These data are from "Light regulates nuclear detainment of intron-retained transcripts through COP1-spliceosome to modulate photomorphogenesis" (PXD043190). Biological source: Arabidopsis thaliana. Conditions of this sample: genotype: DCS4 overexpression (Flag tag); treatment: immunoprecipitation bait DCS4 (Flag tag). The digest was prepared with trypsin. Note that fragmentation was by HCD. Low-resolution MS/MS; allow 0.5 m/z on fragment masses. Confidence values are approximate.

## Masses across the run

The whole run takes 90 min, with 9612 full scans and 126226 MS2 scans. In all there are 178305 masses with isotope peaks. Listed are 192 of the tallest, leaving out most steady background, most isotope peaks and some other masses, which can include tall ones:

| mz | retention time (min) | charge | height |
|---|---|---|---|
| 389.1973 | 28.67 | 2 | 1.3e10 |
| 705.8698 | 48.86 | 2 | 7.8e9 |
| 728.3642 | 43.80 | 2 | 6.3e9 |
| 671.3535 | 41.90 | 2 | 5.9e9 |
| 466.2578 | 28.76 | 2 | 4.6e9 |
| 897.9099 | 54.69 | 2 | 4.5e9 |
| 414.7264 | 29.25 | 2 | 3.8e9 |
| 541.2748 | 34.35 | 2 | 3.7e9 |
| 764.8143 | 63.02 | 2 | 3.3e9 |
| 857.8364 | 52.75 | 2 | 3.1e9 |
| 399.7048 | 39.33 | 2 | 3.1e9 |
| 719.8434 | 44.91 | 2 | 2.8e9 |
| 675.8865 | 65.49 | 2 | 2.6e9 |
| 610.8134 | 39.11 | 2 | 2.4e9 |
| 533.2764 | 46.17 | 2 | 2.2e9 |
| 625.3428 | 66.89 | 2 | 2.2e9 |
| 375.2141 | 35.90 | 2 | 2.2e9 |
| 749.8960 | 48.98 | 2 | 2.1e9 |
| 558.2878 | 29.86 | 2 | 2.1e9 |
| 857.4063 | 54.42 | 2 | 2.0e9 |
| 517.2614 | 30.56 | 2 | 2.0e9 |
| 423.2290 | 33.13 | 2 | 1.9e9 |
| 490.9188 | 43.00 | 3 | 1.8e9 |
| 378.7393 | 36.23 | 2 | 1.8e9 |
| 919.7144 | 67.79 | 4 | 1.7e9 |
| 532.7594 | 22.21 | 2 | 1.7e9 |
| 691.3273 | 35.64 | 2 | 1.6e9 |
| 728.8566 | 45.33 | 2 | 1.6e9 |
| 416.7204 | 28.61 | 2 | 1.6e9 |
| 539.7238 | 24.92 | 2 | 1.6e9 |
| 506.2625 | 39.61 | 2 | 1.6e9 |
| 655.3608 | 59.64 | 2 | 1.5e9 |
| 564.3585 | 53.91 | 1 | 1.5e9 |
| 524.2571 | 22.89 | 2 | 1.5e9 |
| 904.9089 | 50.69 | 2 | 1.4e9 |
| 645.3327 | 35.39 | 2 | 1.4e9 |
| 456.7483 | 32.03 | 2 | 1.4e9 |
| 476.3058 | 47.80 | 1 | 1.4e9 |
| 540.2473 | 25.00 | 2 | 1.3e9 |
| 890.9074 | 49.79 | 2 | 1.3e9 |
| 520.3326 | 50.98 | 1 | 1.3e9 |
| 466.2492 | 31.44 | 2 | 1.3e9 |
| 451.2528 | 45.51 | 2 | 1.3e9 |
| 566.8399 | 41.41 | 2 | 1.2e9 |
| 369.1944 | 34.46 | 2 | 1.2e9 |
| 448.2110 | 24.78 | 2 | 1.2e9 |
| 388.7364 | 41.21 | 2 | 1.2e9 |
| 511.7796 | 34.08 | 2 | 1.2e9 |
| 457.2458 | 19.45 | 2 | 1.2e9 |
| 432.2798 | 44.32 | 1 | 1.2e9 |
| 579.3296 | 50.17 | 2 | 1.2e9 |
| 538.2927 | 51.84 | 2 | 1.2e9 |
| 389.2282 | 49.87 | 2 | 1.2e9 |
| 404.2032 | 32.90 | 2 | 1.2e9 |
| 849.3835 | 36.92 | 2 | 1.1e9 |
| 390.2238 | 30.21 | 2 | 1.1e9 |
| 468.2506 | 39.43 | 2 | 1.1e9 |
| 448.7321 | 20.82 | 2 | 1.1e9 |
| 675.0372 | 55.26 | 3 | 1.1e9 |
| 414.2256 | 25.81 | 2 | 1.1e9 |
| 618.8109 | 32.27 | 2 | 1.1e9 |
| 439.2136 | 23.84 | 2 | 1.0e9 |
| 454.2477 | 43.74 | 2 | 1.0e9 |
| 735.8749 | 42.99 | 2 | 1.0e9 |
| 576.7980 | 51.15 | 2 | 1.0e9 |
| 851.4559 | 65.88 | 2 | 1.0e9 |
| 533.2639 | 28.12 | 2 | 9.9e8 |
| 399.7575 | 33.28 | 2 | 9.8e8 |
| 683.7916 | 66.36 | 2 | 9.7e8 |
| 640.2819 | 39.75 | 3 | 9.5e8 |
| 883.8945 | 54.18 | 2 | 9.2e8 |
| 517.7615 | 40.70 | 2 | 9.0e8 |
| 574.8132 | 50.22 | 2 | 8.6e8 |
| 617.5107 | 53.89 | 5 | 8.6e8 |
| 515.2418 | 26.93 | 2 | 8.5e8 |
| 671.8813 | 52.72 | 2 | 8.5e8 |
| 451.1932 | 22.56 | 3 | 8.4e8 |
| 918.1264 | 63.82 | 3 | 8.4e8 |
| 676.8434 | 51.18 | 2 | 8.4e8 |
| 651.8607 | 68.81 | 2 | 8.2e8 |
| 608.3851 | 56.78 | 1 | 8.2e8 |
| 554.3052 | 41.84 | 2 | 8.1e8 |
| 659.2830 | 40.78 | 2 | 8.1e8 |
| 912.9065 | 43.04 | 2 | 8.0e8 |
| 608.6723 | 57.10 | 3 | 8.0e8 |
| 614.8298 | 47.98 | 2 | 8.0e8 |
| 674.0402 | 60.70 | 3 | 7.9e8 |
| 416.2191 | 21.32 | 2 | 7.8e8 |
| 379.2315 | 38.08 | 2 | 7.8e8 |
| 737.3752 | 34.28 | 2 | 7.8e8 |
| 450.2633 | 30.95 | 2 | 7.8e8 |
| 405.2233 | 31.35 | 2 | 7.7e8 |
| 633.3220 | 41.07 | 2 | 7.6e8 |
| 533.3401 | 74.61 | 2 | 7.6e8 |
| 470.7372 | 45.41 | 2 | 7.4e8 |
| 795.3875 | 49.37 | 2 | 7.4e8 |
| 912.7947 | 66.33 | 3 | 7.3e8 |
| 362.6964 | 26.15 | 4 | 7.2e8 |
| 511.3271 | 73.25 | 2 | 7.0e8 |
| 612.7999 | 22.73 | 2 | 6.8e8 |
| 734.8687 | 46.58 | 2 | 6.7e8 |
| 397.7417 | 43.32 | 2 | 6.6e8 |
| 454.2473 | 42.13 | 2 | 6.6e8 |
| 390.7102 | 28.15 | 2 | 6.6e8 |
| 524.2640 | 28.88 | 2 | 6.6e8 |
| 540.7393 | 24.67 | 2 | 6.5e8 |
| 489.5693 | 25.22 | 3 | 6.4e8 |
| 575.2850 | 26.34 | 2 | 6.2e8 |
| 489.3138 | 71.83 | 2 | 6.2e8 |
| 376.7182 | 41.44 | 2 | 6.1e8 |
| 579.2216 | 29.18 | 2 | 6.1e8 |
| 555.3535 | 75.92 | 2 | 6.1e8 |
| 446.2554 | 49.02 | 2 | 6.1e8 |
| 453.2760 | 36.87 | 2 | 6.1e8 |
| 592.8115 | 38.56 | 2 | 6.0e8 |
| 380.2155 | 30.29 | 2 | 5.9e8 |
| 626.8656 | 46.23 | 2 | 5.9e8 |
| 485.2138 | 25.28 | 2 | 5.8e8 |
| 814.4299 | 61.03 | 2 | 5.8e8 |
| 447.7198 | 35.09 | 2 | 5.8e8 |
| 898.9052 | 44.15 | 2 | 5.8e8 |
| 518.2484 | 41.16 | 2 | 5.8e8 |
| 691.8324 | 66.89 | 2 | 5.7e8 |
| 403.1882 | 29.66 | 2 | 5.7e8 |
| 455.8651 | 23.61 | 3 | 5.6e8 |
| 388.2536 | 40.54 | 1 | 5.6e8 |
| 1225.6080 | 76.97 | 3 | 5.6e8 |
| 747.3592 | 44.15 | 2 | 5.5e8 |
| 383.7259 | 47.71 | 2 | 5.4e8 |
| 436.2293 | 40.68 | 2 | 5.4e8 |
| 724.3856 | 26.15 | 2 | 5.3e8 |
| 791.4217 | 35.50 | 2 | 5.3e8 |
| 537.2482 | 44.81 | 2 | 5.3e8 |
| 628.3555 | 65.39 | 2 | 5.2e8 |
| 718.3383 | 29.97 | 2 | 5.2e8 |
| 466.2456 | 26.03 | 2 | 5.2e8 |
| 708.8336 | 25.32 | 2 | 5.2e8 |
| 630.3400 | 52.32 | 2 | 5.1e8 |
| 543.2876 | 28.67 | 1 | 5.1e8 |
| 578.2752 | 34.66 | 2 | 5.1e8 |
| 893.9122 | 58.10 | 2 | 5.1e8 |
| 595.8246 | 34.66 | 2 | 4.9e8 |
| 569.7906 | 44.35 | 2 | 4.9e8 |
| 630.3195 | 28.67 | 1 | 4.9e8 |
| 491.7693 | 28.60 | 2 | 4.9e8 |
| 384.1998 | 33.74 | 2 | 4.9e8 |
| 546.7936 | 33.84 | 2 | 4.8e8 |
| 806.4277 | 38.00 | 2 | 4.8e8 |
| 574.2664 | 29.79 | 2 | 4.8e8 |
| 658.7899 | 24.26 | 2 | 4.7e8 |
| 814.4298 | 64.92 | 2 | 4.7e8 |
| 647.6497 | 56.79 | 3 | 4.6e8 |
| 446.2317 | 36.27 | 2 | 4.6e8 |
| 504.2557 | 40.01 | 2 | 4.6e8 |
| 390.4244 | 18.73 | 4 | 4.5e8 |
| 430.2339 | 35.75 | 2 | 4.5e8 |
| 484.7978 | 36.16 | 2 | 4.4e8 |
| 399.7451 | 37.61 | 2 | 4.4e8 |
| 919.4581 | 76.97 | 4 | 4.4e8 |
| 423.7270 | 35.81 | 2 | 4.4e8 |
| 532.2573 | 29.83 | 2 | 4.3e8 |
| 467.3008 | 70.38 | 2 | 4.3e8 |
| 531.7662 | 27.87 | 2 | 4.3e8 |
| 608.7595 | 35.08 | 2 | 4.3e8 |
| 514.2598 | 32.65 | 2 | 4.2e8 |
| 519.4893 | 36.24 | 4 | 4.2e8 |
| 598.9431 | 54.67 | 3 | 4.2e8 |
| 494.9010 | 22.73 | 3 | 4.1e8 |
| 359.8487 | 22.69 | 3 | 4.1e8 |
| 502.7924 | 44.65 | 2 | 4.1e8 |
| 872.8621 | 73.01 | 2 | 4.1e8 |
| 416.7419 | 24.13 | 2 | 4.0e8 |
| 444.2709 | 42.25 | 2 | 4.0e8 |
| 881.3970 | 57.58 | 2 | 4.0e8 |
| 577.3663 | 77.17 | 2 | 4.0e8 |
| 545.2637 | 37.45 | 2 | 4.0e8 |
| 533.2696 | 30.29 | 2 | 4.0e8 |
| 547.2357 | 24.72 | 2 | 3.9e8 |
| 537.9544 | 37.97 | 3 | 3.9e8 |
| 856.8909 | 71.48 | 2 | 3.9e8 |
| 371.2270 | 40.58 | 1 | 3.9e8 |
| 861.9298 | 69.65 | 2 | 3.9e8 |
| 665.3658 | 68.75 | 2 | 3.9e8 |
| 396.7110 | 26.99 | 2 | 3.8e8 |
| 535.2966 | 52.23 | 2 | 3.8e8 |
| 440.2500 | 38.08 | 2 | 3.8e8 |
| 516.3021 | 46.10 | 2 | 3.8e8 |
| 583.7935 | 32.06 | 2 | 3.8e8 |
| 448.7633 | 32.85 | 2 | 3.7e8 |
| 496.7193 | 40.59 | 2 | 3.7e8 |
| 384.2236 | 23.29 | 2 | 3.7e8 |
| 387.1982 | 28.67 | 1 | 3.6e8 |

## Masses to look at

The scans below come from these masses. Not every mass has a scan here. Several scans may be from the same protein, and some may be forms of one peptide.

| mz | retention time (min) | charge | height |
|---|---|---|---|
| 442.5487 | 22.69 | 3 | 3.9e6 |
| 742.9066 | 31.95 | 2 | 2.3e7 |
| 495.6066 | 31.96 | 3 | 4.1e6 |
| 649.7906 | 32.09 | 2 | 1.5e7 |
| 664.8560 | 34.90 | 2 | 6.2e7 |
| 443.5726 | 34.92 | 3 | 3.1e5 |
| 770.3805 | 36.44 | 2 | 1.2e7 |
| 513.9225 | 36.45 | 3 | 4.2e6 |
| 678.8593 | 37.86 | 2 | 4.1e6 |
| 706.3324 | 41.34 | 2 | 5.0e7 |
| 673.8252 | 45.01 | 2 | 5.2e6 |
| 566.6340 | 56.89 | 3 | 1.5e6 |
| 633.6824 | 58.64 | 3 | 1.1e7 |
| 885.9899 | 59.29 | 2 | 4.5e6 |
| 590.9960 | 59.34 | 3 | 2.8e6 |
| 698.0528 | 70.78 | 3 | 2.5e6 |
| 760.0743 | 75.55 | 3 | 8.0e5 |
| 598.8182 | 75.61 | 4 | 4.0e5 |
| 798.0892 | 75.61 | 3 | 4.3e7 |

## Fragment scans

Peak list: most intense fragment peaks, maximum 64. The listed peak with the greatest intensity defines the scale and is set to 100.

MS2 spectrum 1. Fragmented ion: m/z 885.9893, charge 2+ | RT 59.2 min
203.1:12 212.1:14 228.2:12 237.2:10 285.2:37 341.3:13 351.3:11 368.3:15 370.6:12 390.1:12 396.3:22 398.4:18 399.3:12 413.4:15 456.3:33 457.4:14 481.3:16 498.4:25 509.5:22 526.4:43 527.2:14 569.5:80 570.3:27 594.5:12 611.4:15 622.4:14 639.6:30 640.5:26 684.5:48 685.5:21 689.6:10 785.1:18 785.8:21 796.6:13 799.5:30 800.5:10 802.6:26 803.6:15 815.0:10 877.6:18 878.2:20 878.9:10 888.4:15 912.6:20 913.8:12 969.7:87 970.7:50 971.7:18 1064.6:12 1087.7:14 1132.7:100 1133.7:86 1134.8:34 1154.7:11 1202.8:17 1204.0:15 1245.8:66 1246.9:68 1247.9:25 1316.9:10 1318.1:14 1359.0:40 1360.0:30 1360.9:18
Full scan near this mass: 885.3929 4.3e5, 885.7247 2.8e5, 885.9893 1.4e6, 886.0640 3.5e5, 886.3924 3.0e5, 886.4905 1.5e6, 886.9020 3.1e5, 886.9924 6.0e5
What each peak is: b3 (285.2), y3-H2O (341.3), b4-NH3 (396.3), b4 (413.4), y4 (456.3), y4 isotope (457.4), a5 (498.4), b5-NH3 (509.5), b5 (526.4), b5 isotope (527.2), y5 (569.5), y5 isotope (570.3), b6-NH3 (622.4), b6 (639.6), y6 (684.5), y6 isotope (685.5), y7 (799.5), y7 isotope (800.5), b7 (802.6), b7 isotope (803.6), y8 (912.6), y9 (969.7), y9 isotope (970.7), b10 (1087.7), y10 (1132.7), y10 isotope (1133.7), b11 (1202.8), y11 (1245.8), y12 (1359.0), y12 isotope (1360.0)
Putative IDs:
#1 KGVQLLYGLDDLPRPS: high

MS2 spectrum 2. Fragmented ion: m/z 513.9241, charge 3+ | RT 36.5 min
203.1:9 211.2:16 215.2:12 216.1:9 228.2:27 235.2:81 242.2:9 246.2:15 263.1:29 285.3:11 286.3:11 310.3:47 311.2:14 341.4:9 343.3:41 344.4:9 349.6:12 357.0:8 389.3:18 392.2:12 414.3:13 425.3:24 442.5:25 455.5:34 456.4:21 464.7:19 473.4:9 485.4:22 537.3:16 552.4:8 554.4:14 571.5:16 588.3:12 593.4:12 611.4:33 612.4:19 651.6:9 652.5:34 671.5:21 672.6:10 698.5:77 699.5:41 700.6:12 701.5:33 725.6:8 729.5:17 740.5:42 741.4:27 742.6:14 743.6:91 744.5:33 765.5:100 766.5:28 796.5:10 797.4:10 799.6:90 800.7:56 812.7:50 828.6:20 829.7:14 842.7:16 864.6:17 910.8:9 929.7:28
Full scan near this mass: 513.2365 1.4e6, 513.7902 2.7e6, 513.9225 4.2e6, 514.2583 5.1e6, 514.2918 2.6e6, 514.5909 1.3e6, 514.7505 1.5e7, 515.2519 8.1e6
What each peak is: b5^2+ (286.3), y2 (310.3), b3 (343.3), y3 (425.3), y4-NH3 (537.3), y4 or b5-NH3 (554.4), b5 (571.5), y5-H2O (593.4), y5 (611.4), y6 (698.5), y6 isotope (699.5), b7 (743.6), b7 isotope (744.5), y7 (797.4), b9 (929.7)
Putative IDs:
#1 KLTLDGDVSGEDYK: high

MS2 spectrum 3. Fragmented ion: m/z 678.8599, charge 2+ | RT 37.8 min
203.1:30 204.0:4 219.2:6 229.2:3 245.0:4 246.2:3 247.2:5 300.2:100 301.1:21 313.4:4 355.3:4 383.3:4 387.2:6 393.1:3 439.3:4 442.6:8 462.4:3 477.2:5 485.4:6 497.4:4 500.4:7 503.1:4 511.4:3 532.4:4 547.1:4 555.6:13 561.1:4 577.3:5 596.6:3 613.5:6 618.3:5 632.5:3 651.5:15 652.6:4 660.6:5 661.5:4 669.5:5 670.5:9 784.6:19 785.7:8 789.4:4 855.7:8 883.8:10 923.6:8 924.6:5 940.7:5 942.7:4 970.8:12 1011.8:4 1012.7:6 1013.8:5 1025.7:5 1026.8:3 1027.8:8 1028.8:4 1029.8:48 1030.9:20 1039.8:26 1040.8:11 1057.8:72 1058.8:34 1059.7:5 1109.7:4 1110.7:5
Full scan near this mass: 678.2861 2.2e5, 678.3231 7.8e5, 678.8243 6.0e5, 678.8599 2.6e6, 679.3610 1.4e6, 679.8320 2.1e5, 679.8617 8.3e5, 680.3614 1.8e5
What each peak is: y2 (203.1), y3 (300.2), y4 (387.2), b4 (500.4), b5-NH3 (596.6), b5 (613.5), y7-H2O (669.5), b7 (784.6), b7 isotope (785.7), a8 (855.7), b8 (883.8), a9 (942.7), b9 (970.8), b10-H2O (1039.8), b10-H2O isotope (1040.8), b10 (1057.8), b10 isotope (1058.8)
Putative IDs:
#1 RITELGNVSSPPS: high

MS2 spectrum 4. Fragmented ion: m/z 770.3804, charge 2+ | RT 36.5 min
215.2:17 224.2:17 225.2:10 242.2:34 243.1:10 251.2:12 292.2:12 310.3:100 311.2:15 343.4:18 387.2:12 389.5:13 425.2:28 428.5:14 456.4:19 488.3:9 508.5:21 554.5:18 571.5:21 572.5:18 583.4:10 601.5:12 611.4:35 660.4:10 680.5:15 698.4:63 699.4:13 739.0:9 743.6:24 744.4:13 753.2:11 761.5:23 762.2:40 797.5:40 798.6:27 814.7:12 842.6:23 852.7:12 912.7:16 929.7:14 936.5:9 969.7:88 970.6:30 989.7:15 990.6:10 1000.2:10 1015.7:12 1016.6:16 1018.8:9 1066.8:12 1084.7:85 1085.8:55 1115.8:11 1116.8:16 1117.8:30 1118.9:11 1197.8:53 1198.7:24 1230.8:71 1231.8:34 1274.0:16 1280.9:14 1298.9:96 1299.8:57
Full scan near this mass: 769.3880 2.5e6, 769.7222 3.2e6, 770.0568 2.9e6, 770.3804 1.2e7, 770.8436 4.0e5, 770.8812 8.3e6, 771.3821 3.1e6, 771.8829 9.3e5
Same neutral mass as scan 2, at another charge and at about the same time. The peaks in common include that scan's b3, b5, b7, b9, y2, y5, y6 and y7.
What each peak is: b2 (242.2), y2 (310.3), b3 (343.4), a4 (428.5), b4 (456.4), b5-NH3 or y4 (554.5), b5 (571.5), y5 (611.4), y6 (698.4), y6 isotope (699.4), b7 (743.6), b7 isotope (744.4), precursor-H2O^2+ (761.5), y7 (797.5), b8 (842.6), y8 or b9-NH3 (912.7), b9 (929.7), y9 (969.7), y9 isotope (970.6), y10 (1084.7), y10 isotope (1085.8), b11 (1115.8), y11 (1197.8), y11 isotope (1198.7), b12 (1230.8), b12 isotope (1231.8), y12 (1298.9), y12 isotope (1299.8)
Putative IDs:
#1 KLTLDGDVSGEDYK: high

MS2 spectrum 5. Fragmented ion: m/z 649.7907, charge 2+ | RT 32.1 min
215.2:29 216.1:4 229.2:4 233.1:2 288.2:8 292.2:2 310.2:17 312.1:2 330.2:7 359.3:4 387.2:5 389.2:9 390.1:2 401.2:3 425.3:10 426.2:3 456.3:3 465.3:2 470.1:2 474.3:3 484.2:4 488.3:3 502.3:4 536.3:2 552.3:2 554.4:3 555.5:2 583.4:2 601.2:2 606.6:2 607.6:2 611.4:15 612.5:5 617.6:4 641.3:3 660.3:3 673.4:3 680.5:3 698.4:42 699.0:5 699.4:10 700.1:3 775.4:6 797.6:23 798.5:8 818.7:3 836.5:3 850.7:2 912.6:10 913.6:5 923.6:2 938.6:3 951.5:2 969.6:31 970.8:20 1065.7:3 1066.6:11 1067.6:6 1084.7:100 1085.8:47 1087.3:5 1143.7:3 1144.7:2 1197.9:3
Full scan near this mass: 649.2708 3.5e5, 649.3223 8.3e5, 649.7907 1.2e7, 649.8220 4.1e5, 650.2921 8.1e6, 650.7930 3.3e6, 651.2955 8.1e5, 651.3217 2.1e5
Compared with scan 4, the neutral mass is about 241.18 Da lighter. Shared peaks include that scan's y2, y5, y6, y7, y9 and y10. Moved by the same mass: scan 4's b4 to 215.2 (b2 here), b5 to 330.2 (b3 here), b7 to 502.3 (b5 here).
What each peak is: b2 (215.2), y2-H2O (292.2), y2 (310.2), b3 (330.2), a4 (359.3), b4 (387.2), y3 (425.3), y3 isotope (426.2), a5 (474.3), b5-H2O (484.2), b5 (502.3), y4-H2O (536.3), y4 (554.4), b6-H2O (583.4), y5 (611.4), y5 isotope (612.5), y6-H2O (680.5), y6 (698.4), y7 (797.6), y7 isotope (798.5), y8 (912.6), y8 isotope (913.6), y9-H2O (951.5), y9 (969.6), y9 isotope (970.8), y10-H2O (1066.6), y10 (1084.7), y10 isotope (1085.8)
Putative IDs:
#1 TLDGDVSGEDYK: high

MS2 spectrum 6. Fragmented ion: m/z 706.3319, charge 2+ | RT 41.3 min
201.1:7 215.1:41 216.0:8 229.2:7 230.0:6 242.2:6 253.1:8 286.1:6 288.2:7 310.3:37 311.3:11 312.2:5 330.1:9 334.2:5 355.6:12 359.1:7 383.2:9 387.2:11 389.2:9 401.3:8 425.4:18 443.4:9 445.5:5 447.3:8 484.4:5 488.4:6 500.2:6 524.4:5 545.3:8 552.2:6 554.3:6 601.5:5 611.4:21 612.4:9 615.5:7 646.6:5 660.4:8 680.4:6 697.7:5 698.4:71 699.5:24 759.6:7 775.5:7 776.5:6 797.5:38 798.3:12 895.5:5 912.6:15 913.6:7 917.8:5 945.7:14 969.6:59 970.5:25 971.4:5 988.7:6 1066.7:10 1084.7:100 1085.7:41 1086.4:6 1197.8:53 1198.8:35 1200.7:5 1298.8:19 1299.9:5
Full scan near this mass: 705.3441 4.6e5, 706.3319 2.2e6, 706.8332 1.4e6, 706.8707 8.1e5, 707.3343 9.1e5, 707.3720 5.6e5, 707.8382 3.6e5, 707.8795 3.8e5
Relative to scan 5, this peptide measures about 113.08 Da heavier. Recurring here: that scan's y2, y4, y5, y6, y7, y8, y9 and y10. Shifted by that mass: that scan's b3 to 443.4 (b4 here), b5 to 615.5 (b6 here).
What each peak is: b2 (215.1), y2 (310.3), y3 or b4-H2O (425.4), b4 (443.4), y4 (554.3), y5 (611.4), y5 isotope (612.4), b6 (615.5), y6-H2O (680.4), y6 (698.4), y6 isotope (699.5), y7 (797.5), y7 isotope (798.3), y8-NH3 (895.5), y8 (912.6), y8 isotope (913.6), y9 (969.6), y9 isotope (970.5), y10-H2O (1066.7), y10 (1084.7), y10 isotope (1085.7), y11 (1197.8), y11 isotope (1198.8), y12 (1298.8), y12 isotope (1299.9)
Putative IDs:
#1 LTLDGDVSGEDYK: high

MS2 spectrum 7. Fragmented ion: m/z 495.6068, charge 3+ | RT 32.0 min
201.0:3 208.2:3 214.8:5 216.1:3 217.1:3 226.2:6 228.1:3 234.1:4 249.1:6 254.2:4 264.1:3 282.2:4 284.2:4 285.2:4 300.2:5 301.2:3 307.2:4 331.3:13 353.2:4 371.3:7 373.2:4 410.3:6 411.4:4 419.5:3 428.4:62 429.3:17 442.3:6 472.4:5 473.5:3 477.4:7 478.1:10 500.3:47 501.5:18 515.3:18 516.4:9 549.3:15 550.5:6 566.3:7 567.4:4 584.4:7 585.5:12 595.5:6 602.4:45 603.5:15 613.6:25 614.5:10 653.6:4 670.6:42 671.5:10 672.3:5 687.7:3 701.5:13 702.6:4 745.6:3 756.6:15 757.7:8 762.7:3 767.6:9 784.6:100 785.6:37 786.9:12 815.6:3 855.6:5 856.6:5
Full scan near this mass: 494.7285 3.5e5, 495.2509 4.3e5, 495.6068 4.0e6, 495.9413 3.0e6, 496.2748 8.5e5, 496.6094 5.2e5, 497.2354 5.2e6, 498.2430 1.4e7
Against scan 3, the neutral mass is about 128.09 Da heavier. The peaks in common include that scan's b4, b5 and b7. Shifted by that mass: scan 3's y2 to 331.3 (y3 here), y3 to 428.4 (y4 here), y4 to 515.3 (y5 here).
What each peak is: y2 (234.1), y3 (331.3), b3 (371.3), y4-H2O (410.3), y4 (428.4), y4 isotope (429.3), b8^2+ (442.3), b4 (500.3), b4 isotope (501.5), y5 (515.3), y6-H2O (584.4), a5 (585.5), y6 (602.4), y6 isotope (603.5), b5 (613.6), b5 isotope (614.5), y7 (701.5), y7 isotope (702.6), b7 (784.6), b7 isotope (785.6), y8 (815.6)
Putative IDs:
#1 RITELGNVSSPPSK: high

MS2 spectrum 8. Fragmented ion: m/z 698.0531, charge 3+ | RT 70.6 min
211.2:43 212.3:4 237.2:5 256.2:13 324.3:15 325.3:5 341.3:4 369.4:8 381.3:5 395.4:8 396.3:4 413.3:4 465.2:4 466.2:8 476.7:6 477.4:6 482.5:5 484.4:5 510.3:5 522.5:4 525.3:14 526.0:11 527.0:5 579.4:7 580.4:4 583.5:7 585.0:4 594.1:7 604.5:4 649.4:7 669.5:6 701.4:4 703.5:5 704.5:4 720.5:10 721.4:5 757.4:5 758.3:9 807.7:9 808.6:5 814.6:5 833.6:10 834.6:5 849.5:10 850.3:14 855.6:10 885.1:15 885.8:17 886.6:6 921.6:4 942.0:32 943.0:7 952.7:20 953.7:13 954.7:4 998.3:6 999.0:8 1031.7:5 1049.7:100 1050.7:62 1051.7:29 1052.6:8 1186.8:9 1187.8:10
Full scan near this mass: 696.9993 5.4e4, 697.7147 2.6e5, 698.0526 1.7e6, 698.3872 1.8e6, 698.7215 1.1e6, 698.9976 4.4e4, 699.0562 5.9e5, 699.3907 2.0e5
What each peak is: b2 (211.2), b3 (324.3), y3 (381.3), b4 (395.4), b5 (466.2), y4 (510.3), b10^2+ (522.5), y9^2+ (525.3), b6 (579.4), y10^2+ (594.1), y13^2+ (757.4), b8 (807.7), b8 isotope (808.6), y15^2+ (849.5), y7 (855.6), y16^2+ (885.1), y8 (952.7), y8 isotope (953.7), y18^2+ (998.3), y9 (1049.7), y9 isotope (1050.7), y10 (1186.8)
Putative IDs:
#1 PLLAALIDVHPPPTFESFK: high

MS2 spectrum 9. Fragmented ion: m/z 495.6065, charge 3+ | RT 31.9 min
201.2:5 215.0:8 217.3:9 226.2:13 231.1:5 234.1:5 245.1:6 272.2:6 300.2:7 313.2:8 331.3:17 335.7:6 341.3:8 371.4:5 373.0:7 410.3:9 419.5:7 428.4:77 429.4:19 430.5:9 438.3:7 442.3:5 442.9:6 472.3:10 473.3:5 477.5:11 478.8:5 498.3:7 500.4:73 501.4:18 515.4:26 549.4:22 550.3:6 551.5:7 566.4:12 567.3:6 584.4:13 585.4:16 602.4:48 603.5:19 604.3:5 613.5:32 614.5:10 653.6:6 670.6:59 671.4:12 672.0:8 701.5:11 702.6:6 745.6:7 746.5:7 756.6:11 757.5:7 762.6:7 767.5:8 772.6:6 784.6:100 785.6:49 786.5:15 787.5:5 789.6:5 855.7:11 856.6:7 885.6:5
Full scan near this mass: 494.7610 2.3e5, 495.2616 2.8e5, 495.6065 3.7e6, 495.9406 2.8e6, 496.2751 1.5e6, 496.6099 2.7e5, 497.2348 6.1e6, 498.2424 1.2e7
Same precursor as scan 7 and at about the same time. Recurring here: scan 7's b5, b7, b8^2+, y3, y4, y5, y6 and y7.
What each peak is: y4^2+ (215.0), y2-NH3 (217.3), y3 (331.3), b3 (371.4), y4-H2O (410.3), y4 (428.4), y4 isotope (429.4), b8^2+ (442.3), b4 (500.4), b4 isotope (501.4), y5 (515.4), y6-H2O (584.4), y6-NH3 or a5 (585.4), y6 (602.4), y6 isotope (603.5), b5 (613.5), b5 isotope (614.5), y7 (701.5), y7 isotope (702.6), b7-NH3 (767.5), b7 (784.6), b7 isotope (785.6)
Putative IDs:
#1 RITELGNVSSPPSK: high

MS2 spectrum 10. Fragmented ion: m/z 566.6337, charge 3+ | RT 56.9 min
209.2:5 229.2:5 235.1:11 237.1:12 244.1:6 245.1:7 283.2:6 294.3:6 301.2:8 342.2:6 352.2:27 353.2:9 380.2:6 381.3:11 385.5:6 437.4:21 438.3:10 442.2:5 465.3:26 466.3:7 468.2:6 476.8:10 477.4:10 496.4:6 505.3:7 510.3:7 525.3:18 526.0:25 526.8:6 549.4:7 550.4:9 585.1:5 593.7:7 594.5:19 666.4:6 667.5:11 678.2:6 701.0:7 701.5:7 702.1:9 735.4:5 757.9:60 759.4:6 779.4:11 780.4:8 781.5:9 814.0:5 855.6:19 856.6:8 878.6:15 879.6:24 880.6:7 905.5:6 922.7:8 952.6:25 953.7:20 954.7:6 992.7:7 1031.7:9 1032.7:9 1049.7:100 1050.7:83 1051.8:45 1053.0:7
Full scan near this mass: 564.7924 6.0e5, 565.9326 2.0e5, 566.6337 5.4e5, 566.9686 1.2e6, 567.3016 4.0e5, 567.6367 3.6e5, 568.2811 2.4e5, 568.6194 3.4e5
Against scan 8, this peptide measures about 394.26 Da lighter. Shared peaks include that scan's y3, y4, y7, y8, y9 and y9^2+.
What each peak is: y2 (294.3), y3 (381.3), y8^2+ (476.8), y4 (510.3), y9^2+ (525.3), y12^2+ (701.0), y14^2+ (814.0), y7 (855.6), y7 isotope (856.6), b9-H2O (922.7), y8 (952.6), y9 (1049.7), y9 isotope (1050.7)
Putative IDs:
#1 ALIDVHPPPTFESFK: high

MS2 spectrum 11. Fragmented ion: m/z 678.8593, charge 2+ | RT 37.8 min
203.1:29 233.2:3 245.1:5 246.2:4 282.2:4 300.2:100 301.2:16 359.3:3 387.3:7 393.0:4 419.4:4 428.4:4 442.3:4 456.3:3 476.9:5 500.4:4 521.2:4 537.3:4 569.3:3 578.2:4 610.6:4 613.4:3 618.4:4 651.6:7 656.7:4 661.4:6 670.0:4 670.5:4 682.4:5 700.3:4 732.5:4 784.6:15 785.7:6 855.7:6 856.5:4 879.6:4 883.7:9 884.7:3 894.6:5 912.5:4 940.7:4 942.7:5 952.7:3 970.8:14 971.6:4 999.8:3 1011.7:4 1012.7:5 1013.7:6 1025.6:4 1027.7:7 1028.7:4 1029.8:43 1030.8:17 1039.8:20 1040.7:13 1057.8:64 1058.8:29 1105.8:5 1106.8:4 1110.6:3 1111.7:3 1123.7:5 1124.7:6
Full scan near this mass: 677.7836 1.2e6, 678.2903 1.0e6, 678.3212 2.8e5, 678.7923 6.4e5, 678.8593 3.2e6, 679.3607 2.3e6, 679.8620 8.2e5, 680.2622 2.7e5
Same precursor as scan 3 and at about the same time. Shared peaks include scan 3's b5, b7, b8, b9, b10, y2, y3 and y4.
What each peak is: y2 (203.1), y3 (300.2), y4 (387.3), b4 (500.4), b5 (613.4), b7 (784.6), b7 isotope (785.7), b8 (883.7), b8 isotope (884.7), b9-H2O (952.7), b9 (970.8), b9 isotope (971.6), a10 (1029.8), b10-H2O (1039.8), b10 (1057.8), b10 isotope (1058.8)
Putative IDs:
#1 RITELGNVSSPPS: high

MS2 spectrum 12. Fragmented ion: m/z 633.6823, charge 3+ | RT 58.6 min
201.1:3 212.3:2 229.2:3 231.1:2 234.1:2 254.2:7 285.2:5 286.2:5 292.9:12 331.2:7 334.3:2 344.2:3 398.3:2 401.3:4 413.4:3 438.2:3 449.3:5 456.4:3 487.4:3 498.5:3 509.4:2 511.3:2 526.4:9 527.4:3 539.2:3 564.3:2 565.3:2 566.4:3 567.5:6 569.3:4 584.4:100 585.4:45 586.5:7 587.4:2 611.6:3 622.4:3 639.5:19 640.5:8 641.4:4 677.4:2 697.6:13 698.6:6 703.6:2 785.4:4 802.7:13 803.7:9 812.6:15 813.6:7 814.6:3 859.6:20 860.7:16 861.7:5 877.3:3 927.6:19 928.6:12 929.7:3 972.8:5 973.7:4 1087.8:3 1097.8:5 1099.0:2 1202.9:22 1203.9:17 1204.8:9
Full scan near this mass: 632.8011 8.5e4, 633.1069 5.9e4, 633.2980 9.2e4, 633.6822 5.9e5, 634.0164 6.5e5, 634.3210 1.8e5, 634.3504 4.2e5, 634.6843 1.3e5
Against scan 1, this peptide measures about 128.06 Da heavier. Recurring here: that scan's b3, b4, b5, b6, b7, b10 and b11. Shifted by that mass: scan 1's y4 to 584.4 (y5 here), y5 to 697.6 (y6 here), y6 to 812.6 (y7 here), y7 to 927.6 (y8 here), y9 to 1097.8 (y10 here).
What each peak is: b3 (285.2), y5^2+ (292.9), y3 (331.2), b4 (413.4), y4 (487.4), a5 (498.5), b5 (526.4), b5 isotope (527.4), y5-H2O (566.4), y5 (584.4), y5 isotope (585.4), a6 (611.6), b6 (639.5), b6 isotope (640.5), y6 (697.6), y6 isotope (698.6), b7 (802.7), y7 (812.6), y7 isotope (813.6), b8 (859.6), y8 (927.6), y8 isotope (928.6), b9 (972.8), b9 isotope (973.7), b10 (1087.8), y10 (1097.8), b11 (1202.9), b11 isotope (1203.9)
Putative IDs:
#1 KGVQLLYGLDDLPRPSQ: high

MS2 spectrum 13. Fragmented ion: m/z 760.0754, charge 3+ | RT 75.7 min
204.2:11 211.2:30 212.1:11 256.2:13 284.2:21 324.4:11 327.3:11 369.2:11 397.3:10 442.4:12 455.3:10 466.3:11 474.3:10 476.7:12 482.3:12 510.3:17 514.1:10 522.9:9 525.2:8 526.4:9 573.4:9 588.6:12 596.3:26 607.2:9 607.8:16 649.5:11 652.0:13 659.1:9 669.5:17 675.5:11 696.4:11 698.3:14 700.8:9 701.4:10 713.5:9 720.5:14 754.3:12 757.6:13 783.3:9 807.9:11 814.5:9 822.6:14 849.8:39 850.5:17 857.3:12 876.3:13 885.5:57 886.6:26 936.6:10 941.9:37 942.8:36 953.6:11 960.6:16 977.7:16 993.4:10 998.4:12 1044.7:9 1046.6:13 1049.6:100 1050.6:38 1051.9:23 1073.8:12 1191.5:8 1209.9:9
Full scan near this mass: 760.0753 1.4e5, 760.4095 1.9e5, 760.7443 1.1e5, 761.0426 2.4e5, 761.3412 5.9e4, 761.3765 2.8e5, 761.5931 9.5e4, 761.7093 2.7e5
Relative to scan 8, this peptide measures about 186.07 Da heavier. Recurring here: scan 8's y9, y13^2+, y15^2+ and y18^2+. Moved by the same mass: that scan's b2 to 397.3 (b4 here).
What each peak is: a3 (256.2), b3 (284.2), a4 (369.2), b4 (397.3), y4 or b5 (510.3), precursor-H2O^3+ (754.3), y13^2+ (757.6), y15^2+ (849.8), y17^2+ (941.9), y18^2+ (998.4), y19^2+ (1046.6), y9 (1049.6), y9 isotope (1050.6)
Putative IDs:
#1 ADPLLAALIDVHPPPTFESFK: high

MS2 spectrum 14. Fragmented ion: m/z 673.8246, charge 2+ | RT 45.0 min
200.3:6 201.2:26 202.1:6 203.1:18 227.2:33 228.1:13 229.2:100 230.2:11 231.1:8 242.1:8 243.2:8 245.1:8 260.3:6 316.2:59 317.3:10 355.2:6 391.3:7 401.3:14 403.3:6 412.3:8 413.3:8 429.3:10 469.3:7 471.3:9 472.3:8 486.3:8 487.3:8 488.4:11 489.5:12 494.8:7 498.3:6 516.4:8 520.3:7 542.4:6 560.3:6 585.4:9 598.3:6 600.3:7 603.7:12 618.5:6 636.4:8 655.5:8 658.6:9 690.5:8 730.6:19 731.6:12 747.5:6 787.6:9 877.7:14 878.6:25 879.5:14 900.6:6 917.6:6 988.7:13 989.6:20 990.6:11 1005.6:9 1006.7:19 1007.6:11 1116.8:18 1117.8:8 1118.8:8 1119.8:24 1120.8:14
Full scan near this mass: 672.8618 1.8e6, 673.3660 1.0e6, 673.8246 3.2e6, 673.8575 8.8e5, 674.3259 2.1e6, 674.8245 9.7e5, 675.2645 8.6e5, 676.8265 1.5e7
What each peak is: b2 (201.2), y2 (229.2), y3 (316.2), a4 (401.3), y4-H2O (412.3), b4 (429.3), b5-H2O (498.3), b5 (516.4), b7 (690.5), b9 (917.6)
Putative IDs:
#1 AEDISSSQVNSPL: high

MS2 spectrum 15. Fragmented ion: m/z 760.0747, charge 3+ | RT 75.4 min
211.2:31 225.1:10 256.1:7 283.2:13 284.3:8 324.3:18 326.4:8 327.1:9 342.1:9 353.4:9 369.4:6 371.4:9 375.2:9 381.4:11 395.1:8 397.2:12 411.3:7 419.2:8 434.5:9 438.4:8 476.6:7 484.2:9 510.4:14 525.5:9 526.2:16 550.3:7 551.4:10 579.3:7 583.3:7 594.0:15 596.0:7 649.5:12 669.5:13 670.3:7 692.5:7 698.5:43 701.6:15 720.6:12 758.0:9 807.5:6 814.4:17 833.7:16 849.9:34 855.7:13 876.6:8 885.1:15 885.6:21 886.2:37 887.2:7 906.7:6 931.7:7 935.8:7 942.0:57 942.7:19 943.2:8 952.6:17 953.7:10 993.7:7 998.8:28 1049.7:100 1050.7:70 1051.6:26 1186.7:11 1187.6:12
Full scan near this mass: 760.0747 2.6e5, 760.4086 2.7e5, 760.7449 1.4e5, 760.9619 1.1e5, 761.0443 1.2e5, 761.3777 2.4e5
Same precursor as scan 13 and at about the same time. Recurring here: scan 13's b4, y9, y15^2+ and y17^2+.
What each peak is: a4 (369.4), y3 (381.4), b4 (397.2), y4 or b5 (510.4), y9^2+ (525.5), y10^2+ (594.0), y19^3+ (698.5), y14^2+ (814.4), y15^2+ (849.9), y7 (855.7), y16^2+ or b17^2+ (885.1), y17^2+ (942.0), y8 (952.6), y8 isotope (953.7), b10 (993.7), y9 (1049.7), y9 isotope (1050.7), y10 (1186.7)
Putative IDs:
#1 ADPLLAALIDVHPPPTFESFK: high

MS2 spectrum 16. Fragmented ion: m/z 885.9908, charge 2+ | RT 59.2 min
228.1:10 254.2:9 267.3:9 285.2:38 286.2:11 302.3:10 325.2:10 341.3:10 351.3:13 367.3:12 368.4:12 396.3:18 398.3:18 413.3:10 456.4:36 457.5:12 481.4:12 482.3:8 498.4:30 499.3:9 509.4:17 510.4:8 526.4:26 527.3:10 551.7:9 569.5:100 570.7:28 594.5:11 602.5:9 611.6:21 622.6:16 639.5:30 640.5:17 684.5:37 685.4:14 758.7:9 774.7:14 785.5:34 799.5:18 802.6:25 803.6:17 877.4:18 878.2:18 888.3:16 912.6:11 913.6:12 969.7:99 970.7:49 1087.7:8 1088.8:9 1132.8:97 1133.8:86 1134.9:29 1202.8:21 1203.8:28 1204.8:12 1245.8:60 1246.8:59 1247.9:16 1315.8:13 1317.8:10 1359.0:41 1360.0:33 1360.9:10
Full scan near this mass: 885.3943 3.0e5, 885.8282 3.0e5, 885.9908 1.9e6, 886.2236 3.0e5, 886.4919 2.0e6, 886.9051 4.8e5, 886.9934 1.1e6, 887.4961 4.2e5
The same precursor as scan 1 and at about the same time. Recurring here: scan 1's y5, y6, y7, y8, y9, y10, y11 and y12.
What each peak is: b3-H2O (267.3), b3 (285.2), b4-NH3 (396.3), b4 (413.3), y4 (456.4), y4 isotope (457.5), a5 (498.4), b5-NH3 (509.4), b5 (526.4), b5 isotope (527.3), y5 (569.5), a6 (611.6), b6-NH3 (622.6), b6 (639.5), y6 (684.5), y6 isotope (685.4), y7 (799.5), b7 (802.6), precursor-H2O^2+ (877.4), y8 (912.6), y9 (969.7), y9 isotope (970.7), b10 (1087.7), y10 (1132.8), y10 isotope (1133.8), b11 (1202.8), y11 (1245.8), y11 isotope (1246.8), b12 (1315.8), y12 (1359.0), y12 isotope (1360.0)
Putative IDs:
#1 KGVQLLYGLDDLPRPS: high

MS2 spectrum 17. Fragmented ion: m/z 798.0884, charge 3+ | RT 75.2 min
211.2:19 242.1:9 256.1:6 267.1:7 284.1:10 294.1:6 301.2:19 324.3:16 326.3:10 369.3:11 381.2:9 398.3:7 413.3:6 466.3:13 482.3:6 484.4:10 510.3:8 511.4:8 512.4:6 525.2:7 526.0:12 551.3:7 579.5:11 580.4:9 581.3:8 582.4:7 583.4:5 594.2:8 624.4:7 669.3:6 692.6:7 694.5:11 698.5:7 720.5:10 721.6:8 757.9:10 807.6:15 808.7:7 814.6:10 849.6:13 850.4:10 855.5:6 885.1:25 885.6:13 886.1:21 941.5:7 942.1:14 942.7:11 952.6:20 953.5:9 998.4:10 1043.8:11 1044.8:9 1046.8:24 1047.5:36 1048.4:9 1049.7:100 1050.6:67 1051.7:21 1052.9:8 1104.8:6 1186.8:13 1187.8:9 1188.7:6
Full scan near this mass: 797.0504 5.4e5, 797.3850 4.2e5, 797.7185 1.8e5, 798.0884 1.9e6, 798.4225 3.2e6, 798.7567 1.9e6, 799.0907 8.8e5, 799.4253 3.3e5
Compared with scan 13, this peptide measures about 114.04 Da heavier. The peaks in common include that scan's y9, y15^2+, y17^2+, y18^2+ and y19^2+. Shifted by that mass: scan 13's b3 to 398.3 (b4 here), b4 to 511.4 (b5 here).
What each peak is: b3-NH3 (284.1), y2 (294.1), b3 (301.2), y3 (381.2), b4 (398.3), y4 (510.3), b5 (511.4), b6 (624.4), y19^3+ (698.5), y15^2+ (849.6), y7 (855.5), y16^2+ (885.1), y17^2+ (941.5), y8 (952.6), y8 isotope (953.5), y18^2+ (998.4), y19^2+ (1046.8), y9 (1049.7), y9 isotope (1050.6), y10 (1186.8), y10 isotope (1187.8)
Putative IDs:
#1 NADPLLAALIDVHPPPTFESFK: high

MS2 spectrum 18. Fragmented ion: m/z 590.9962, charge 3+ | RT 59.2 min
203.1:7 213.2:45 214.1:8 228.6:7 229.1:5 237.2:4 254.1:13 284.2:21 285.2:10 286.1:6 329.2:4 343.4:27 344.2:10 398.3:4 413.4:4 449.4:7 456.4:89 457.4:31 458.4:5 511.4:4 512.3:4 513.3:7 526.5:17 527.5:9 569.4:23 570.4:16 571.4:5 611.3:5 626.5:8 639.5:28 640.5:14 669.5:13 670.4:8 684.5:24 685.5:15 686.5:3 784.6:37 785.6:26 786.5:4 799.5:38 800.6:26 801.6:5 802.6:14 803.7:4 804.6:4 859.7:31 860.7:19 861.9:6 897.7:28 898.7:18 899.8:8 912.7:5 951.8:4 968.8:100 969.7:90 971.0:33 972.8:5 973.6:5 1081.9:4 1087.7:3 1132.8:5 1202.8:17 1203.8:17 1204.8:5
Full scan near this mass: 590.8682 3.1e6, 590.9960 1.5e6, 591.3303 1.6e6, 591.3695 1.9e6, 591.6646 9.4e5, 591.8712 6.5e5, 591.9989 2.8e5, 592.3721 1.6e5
Same neutral mass as scan 16, at another charge and at about the same time. The peaks in common include scan 16's b10, b11, y4, y5, y6, y7, y8 and y10.
What each peak is: y2 (203.1), b4 (413.4), y4 (456.4), y4 isotope (457.4), b5 (526.5), y5 (569.4), b6 (639.5), b6 isotope (640.5), y6 (684.5), b7-H2O or y14-H2O^2+ (784.6), y7 (799.5), b7 (802.6), b7 isotope (803.7), b8 (859.7), b8 isotope (860.7), y8 (912.7), b9 (972.8), b10 (1087.7), y10 (1132.8), b11 (1202.8)
Putative IDs:
#1 KGVQLLYGLDDLPRPS: high

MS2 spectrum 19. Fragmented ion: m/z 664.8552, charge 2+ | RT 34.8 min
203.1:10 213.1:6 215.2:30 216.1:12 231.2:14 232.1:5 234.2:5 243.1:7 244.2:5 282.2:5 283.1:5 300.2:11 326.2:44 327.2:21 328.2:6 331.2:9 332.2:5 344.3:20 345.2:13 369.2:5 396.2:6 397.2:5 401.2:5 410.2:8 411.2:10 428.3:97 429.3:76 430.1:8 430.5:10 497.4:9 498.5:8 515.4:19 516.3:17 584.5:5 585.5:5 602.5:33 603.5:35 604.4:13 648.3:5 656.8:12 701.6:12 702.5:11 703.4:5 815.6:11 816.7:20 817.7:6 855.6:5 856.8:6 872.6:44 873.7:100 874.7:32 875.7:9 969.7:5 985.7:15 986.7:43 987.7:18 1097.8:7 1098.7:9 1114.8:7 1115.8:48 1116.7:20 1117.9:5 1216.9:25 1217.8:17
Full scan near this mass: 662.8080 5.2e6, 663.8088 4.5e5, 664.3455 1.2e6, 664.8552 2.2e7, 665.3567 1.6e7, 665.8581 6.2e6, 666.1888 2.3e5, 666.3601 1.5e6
Compared with scan 9, the neutral mass is about 156.10 Da lighter. Recurring here: that scan's y3, y4, y5, y6 and y7. Moved by the same mass: scan 9's b3 to 215.2 (b2 here), b4 to 344.3 (b3 here).
What each peak is: b2 (215.2), y2 (234.2), b3-H2O (326.2), y3 (331.2), b3 (344.3), y4 (428.3), y5-H2O or b5-NH3 (497.4), y5 (515.4), y6-H2O (584.5), y6-NH3 (585.5), y6 (602.5), y7 (701.6), y8 (815.6), y9-NH3 (855.6), y9 (872.6), y10 (985.7), y11-NH3 (1097.8), y11 (1114.8)
Putative IDs:
#1 ITELGNVSSPPSK: high

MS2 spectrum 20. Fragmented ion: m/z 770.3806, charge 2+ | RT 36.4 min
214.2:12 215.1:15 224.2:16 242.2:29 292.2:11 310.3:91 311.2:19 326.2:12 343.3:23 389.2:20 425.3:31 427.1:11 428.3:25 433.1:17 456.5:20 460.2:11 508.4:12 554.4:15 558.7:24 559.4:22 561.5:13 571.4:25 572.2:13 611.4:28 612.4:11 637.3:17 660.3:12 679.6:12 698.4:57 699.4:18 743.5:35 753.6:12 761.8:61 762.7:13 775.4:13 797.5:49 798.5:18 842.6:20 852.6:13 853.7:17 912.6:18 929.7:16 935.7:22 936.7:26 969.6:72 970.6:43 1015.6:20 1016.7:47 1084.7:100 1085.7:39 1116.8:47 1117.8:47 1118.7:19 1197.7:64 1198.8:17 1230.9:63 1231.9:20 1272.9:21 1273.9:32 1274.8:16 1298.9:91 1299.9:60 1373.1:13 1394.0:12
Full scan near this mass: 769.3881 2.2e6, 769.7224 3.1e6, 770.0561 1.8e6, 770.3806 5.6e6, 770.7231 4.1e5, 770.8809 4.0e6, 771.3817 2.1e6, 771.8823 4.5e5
Same precursor as scan 4 and at about the same time. Shared peaks include that scan's b12, y2, y6, y7, y9, y10, y11 and y12.
What each peak is: a2 (214.2), b2-H2O (224.2), b2 (242.2), y2-H2O (292.2), y2 (310.3), b3-NH3 (326.2), b3 (343.3), y3 (425.3), a4 (428.3), b4 (456.5), y4 or b5-NH3 (554.4), b5 (571.4), y5 or b6-NH3 (611.4), y6 (698.4), y6 isotope (699.4), b7 (743.5), precursor-H2O^2+ (761.8), y7 (797.5), y7 isotope (798.5), b8 (842.6), y8 or b9-NH3 (912.6), b9 (929.7), y9 (969.6), y9 isotope (970.6), y10 (1084.7), y10 isotope (1085.7), y11 (1197.7), y11 isotope (1198.8), b12 (1230.9), b12 isotope (1231.9), y12 (1298.9), y12 isotope (1299.9)
Putative IDs:
#1 KLTLDGDVSGEDYK: high

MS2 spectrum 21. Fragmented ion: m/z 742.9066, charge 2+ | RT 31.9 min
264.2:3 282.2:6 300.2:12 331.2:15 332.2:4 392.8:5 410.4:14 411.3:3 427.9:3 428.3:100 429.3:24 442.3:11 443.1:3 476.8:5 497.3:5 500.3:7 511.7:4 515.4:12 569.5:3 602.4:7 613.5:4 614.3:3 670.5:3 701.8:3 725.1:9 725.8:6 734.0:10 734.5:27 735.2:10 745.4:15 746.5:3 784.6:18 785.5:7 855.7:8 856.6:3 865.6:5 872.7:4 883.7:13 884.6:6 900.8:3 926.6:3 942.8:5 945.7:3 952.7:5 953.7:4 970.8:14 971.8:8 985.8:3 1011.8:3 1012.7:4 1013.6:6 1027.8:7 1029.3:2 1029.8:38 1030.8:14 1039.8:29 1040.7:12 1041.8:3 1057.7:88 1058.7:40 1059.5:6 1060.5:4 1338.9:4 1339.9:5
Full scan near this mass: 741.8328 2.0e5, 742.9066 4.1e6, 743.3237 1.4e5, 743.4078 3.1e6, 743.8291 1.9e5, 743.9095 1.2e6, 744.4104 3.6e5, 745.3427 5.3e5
The same neutral mass as scan 7, in a different charge state and at about the same time. Shared peaks include that scan's b4, b5, b7, b8^2+, y3, y4, y5 and y6.
What each peak is: y3 (331.2), y4-H2O (410.4), y4 (428.3), y4 isotope (429.3), b8^2+ (442.3), b4 (500.3), y5 (515.4), y6 (602.4), b5 (613.5), b6 (670.5), precursor-H2O^2+ (734.0), b7 (784.6), b7 isotope (785.5), a8 or y9-NH3 (855.7), b8-H2O (865.6), y9 (872.7), b8 (883.7), b8 isotope (884.6), b9-H2O (952.7), b9 (970.8), b9 isotope (971.8), y10 (985.8), b10-H2O (1039.8), b10 (1057.7), b10 isotope (1058.7), b13 (1338.9)
Putative IDs:
#1 RITELGNVSSPPSK: high

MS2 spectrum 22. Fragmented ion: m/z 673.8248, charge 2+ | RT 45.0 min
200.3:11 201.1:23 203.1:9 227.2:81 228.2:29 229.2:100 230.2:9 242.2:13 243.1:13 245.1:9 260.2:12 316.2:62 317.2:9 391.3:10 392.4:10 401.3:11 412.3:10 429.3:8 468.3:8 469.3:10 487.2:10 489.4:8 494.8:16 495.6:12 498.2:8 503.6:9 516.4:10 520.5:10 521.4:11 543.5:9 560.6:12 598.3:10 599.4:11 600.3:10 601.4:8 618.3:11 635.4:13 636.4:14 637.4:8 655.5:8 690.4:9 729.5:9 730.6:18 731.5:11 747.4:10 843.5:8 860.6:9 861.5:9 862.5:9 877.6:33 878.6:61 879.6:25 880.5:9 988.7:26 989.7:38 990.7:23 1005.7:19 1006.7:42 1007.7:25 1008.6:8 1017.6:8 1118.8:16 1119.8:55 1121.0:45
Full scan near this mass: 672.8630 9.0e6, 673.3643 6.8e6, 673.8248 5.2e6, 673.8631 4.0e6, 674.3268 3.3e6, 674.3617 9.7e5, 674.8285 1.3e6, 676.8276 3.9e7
Same precursor as scan 14 and at about the same time. Recurring here: that scan's b2, b4, b5, b7, y2 and y3.
What each peak is: b2 (201.1), y2 (229.2), y3 (316.2), a4 (401.3), y4-H2O (412.3), b4 (429.3), b5-H2O (498.2), b5 (516.4), b7 (690.4)
Putative IDs:
#1 AEDISSSQVNSPL: low

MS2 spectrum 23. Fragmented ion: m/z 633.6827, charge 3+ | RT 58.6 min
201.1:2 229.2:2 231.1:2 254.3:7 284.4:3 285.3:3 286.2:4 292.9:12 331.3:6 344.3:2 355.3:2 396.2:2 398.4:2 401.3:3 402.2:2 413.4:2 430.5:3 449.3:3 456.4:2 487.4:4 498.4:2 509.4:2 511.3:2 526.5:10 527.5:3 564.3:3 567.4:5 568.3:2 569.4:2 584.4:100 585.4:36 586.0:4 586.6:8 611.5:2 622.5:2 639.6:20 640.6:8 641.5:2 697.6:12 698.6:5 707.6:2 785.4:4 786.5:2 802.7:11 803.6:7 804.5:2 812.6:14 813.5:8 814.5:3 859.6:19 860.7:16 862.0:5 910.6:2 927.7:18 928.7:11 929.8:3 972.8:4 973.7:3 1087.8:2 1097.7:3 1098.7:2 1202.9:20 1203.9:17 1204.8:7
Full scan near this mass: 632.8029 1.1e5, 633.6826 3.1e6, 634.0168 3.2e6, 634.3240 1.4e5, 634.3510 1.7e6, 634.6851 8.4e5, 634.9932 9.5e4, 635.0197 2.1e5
The same precursor as scan 12 and at about the same time. The peaks in common include scan 12's y3, y4, y5, y5^2+, y6, y7, y8 and y10.
What each peak is: b3 (285.3), y5^2+ (292.9), y3 (331.3), b4 (413.4), b8^2+ (430.5), y4 (487.4), a5 (498.4), b5 (526.5), b5 isotope (527.5), y5 (584.4), y5 isotope (585.4), b6 (639.6), b6 isotope (640.6), y6 (697.6), y6 isotope (698.6), b7 (802.7), b7 isotope (803.6), y7 (812.6), y7 isotope (813.5), b8 (859.6), y8 (927.7), y8 isotope (928.7), b9 (972.8), b9 isotope (973.7), b10 (1087.8), y10 (1097.7), y10 isotope (1098.7), b11 (1202.9), b11 isotope (1203.9)
Putative IDs:
#1 KGVQLLYGLDDLPRPSQ: high

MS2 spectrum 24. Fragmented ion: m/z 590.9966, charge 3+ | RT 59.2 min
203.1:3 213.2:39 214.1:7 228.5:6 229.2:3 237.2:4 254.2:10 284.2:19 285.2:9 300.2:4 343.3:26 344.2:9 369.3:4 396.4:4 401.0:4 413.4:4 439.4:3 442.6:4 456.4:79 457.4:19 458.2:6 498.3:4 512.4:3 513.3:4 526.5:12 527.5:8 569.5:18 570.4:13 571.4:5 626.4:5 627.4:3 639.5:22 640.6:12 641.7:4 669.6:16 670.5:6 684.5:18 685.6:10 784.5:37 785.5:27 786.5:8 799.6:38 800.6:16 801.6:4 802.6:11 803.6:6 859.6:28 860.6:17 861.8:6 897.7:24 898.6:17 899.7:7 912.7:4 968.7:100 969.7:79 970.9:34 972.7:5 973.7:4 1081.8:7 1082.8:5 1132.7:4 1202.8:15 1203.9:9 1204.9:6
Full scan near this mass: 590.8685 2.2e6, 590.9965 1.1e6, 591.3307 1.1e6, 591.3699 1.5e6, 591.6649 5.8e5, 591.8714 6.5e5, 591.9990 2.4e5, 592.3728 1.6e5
The same neutral mass as scan 16, at another charge and at about the same time. Recurring here: scan 16's b7, b11, y4, y5, y6, y7, y8 and y10.
What each peak is: b4-NH3 (396.4), b4 (413.4), y4-NH3 (439.4), y4 (456.4), y4 isotope (457.4), b5 (526.5), y5 (569.5), b6 (639.5), b6 isotope (640.6), y6 (684.5), y6 isotope (685.6), y7 (799.6), y7 isotope (800.6), b7 (802.6), b7 isotope (803.6), b8 (859.6), b8 isotope (860.6), y8 (912.7), b9 (972.7), b9 isotope (973.7), y10 (1132.7), b11 (1202.8), b11 isotope (1203.9)
Putative IDs:
#1 KGVQLLYGLDDLPRPS: high

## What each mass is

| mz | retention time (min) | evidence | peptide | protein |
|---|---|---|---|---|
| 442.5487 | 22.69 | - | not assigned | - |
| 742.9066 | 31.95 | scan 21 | RITELGNVSSPPSK | F18O14.25 (Q9LN45) |
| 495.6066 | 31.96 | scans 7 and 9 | RITELGNVSSPPSK | F18O14.25 (Q9LN45) |
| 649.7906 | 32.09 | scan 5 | TLDGDVSGEDYK | F18O14.25 (Q9LN45) |
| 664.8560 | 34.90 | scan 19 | ITELGNVSSPPSK | F18O14.25 (Q9LN45) |
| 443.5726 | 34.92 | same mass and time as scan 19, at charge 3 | ITELGNVSSPPSK | F18O14.25 (Q9LN45) |
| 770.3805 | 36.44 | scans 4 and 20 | KLTLDGDVSGEDYK | F18O14.25 (Q9LN45) |
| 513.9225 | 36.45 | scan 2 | KLTLDGDVSGEDYK | F18O14.25 (Q9LN45) |
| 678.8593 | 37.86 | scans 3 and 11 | RITELGNVSSPPS | F18O14.25 (Q9LN45) |
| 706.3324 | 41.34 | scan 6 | LTLDGDVSGEDYK | F18O14.25 (Q9LN45) |
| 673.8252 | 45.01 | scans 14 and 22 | AEDISSSQVNSPL | F18O14.25 (Q9LN45) |
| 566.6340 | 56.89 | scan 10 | ALIDVHPPPTFESFK | F18O14.25 (Q9LN45) |
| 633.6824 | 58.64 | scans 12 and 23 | KGVQLLYGLDDLPRPSQ | F18O14.25 (Q9LN45) |
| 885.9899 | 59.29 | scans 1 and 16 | KGVQLLYGLDDLPRPS | F18O14.25 (Q9LN45) |
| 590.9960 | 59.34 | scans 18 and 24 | KGVQLLYGLDDLPRPS | F18O14.25 (Q9LN45) |
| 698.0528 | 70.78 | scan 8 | PLLAALIDVHPPPTFESFK | F18O14.25 (Q9LN45) |
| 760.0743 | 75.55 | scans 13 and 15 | ADPLLAALIDVHPPPTFESFK | F18O14.25 (Q9LN45) |
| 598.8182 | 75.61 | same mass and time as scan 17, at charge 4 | NADPLLAALIDVHPPPTFESFK | F18O14.25 (Q9LN45) |
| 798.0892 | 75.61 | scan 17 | NADPLLAALIDVHPPPTFESFK | F18O14.25 (Q9LN45) |

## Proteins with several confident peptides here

- Scans 1, 2, 3, 4, 5, 6, 7, 8, 9, 10, 11, 12, 13, 14, 15, 16, 17, 18, 19, 20, 21, 23 and 24: 13 peptides of F18O14.25 (Q9LN45). These scans cover residues 56-69, 79-105, 148-169 and 295-311 of its 1314 residues. Scan 22 may belong here too.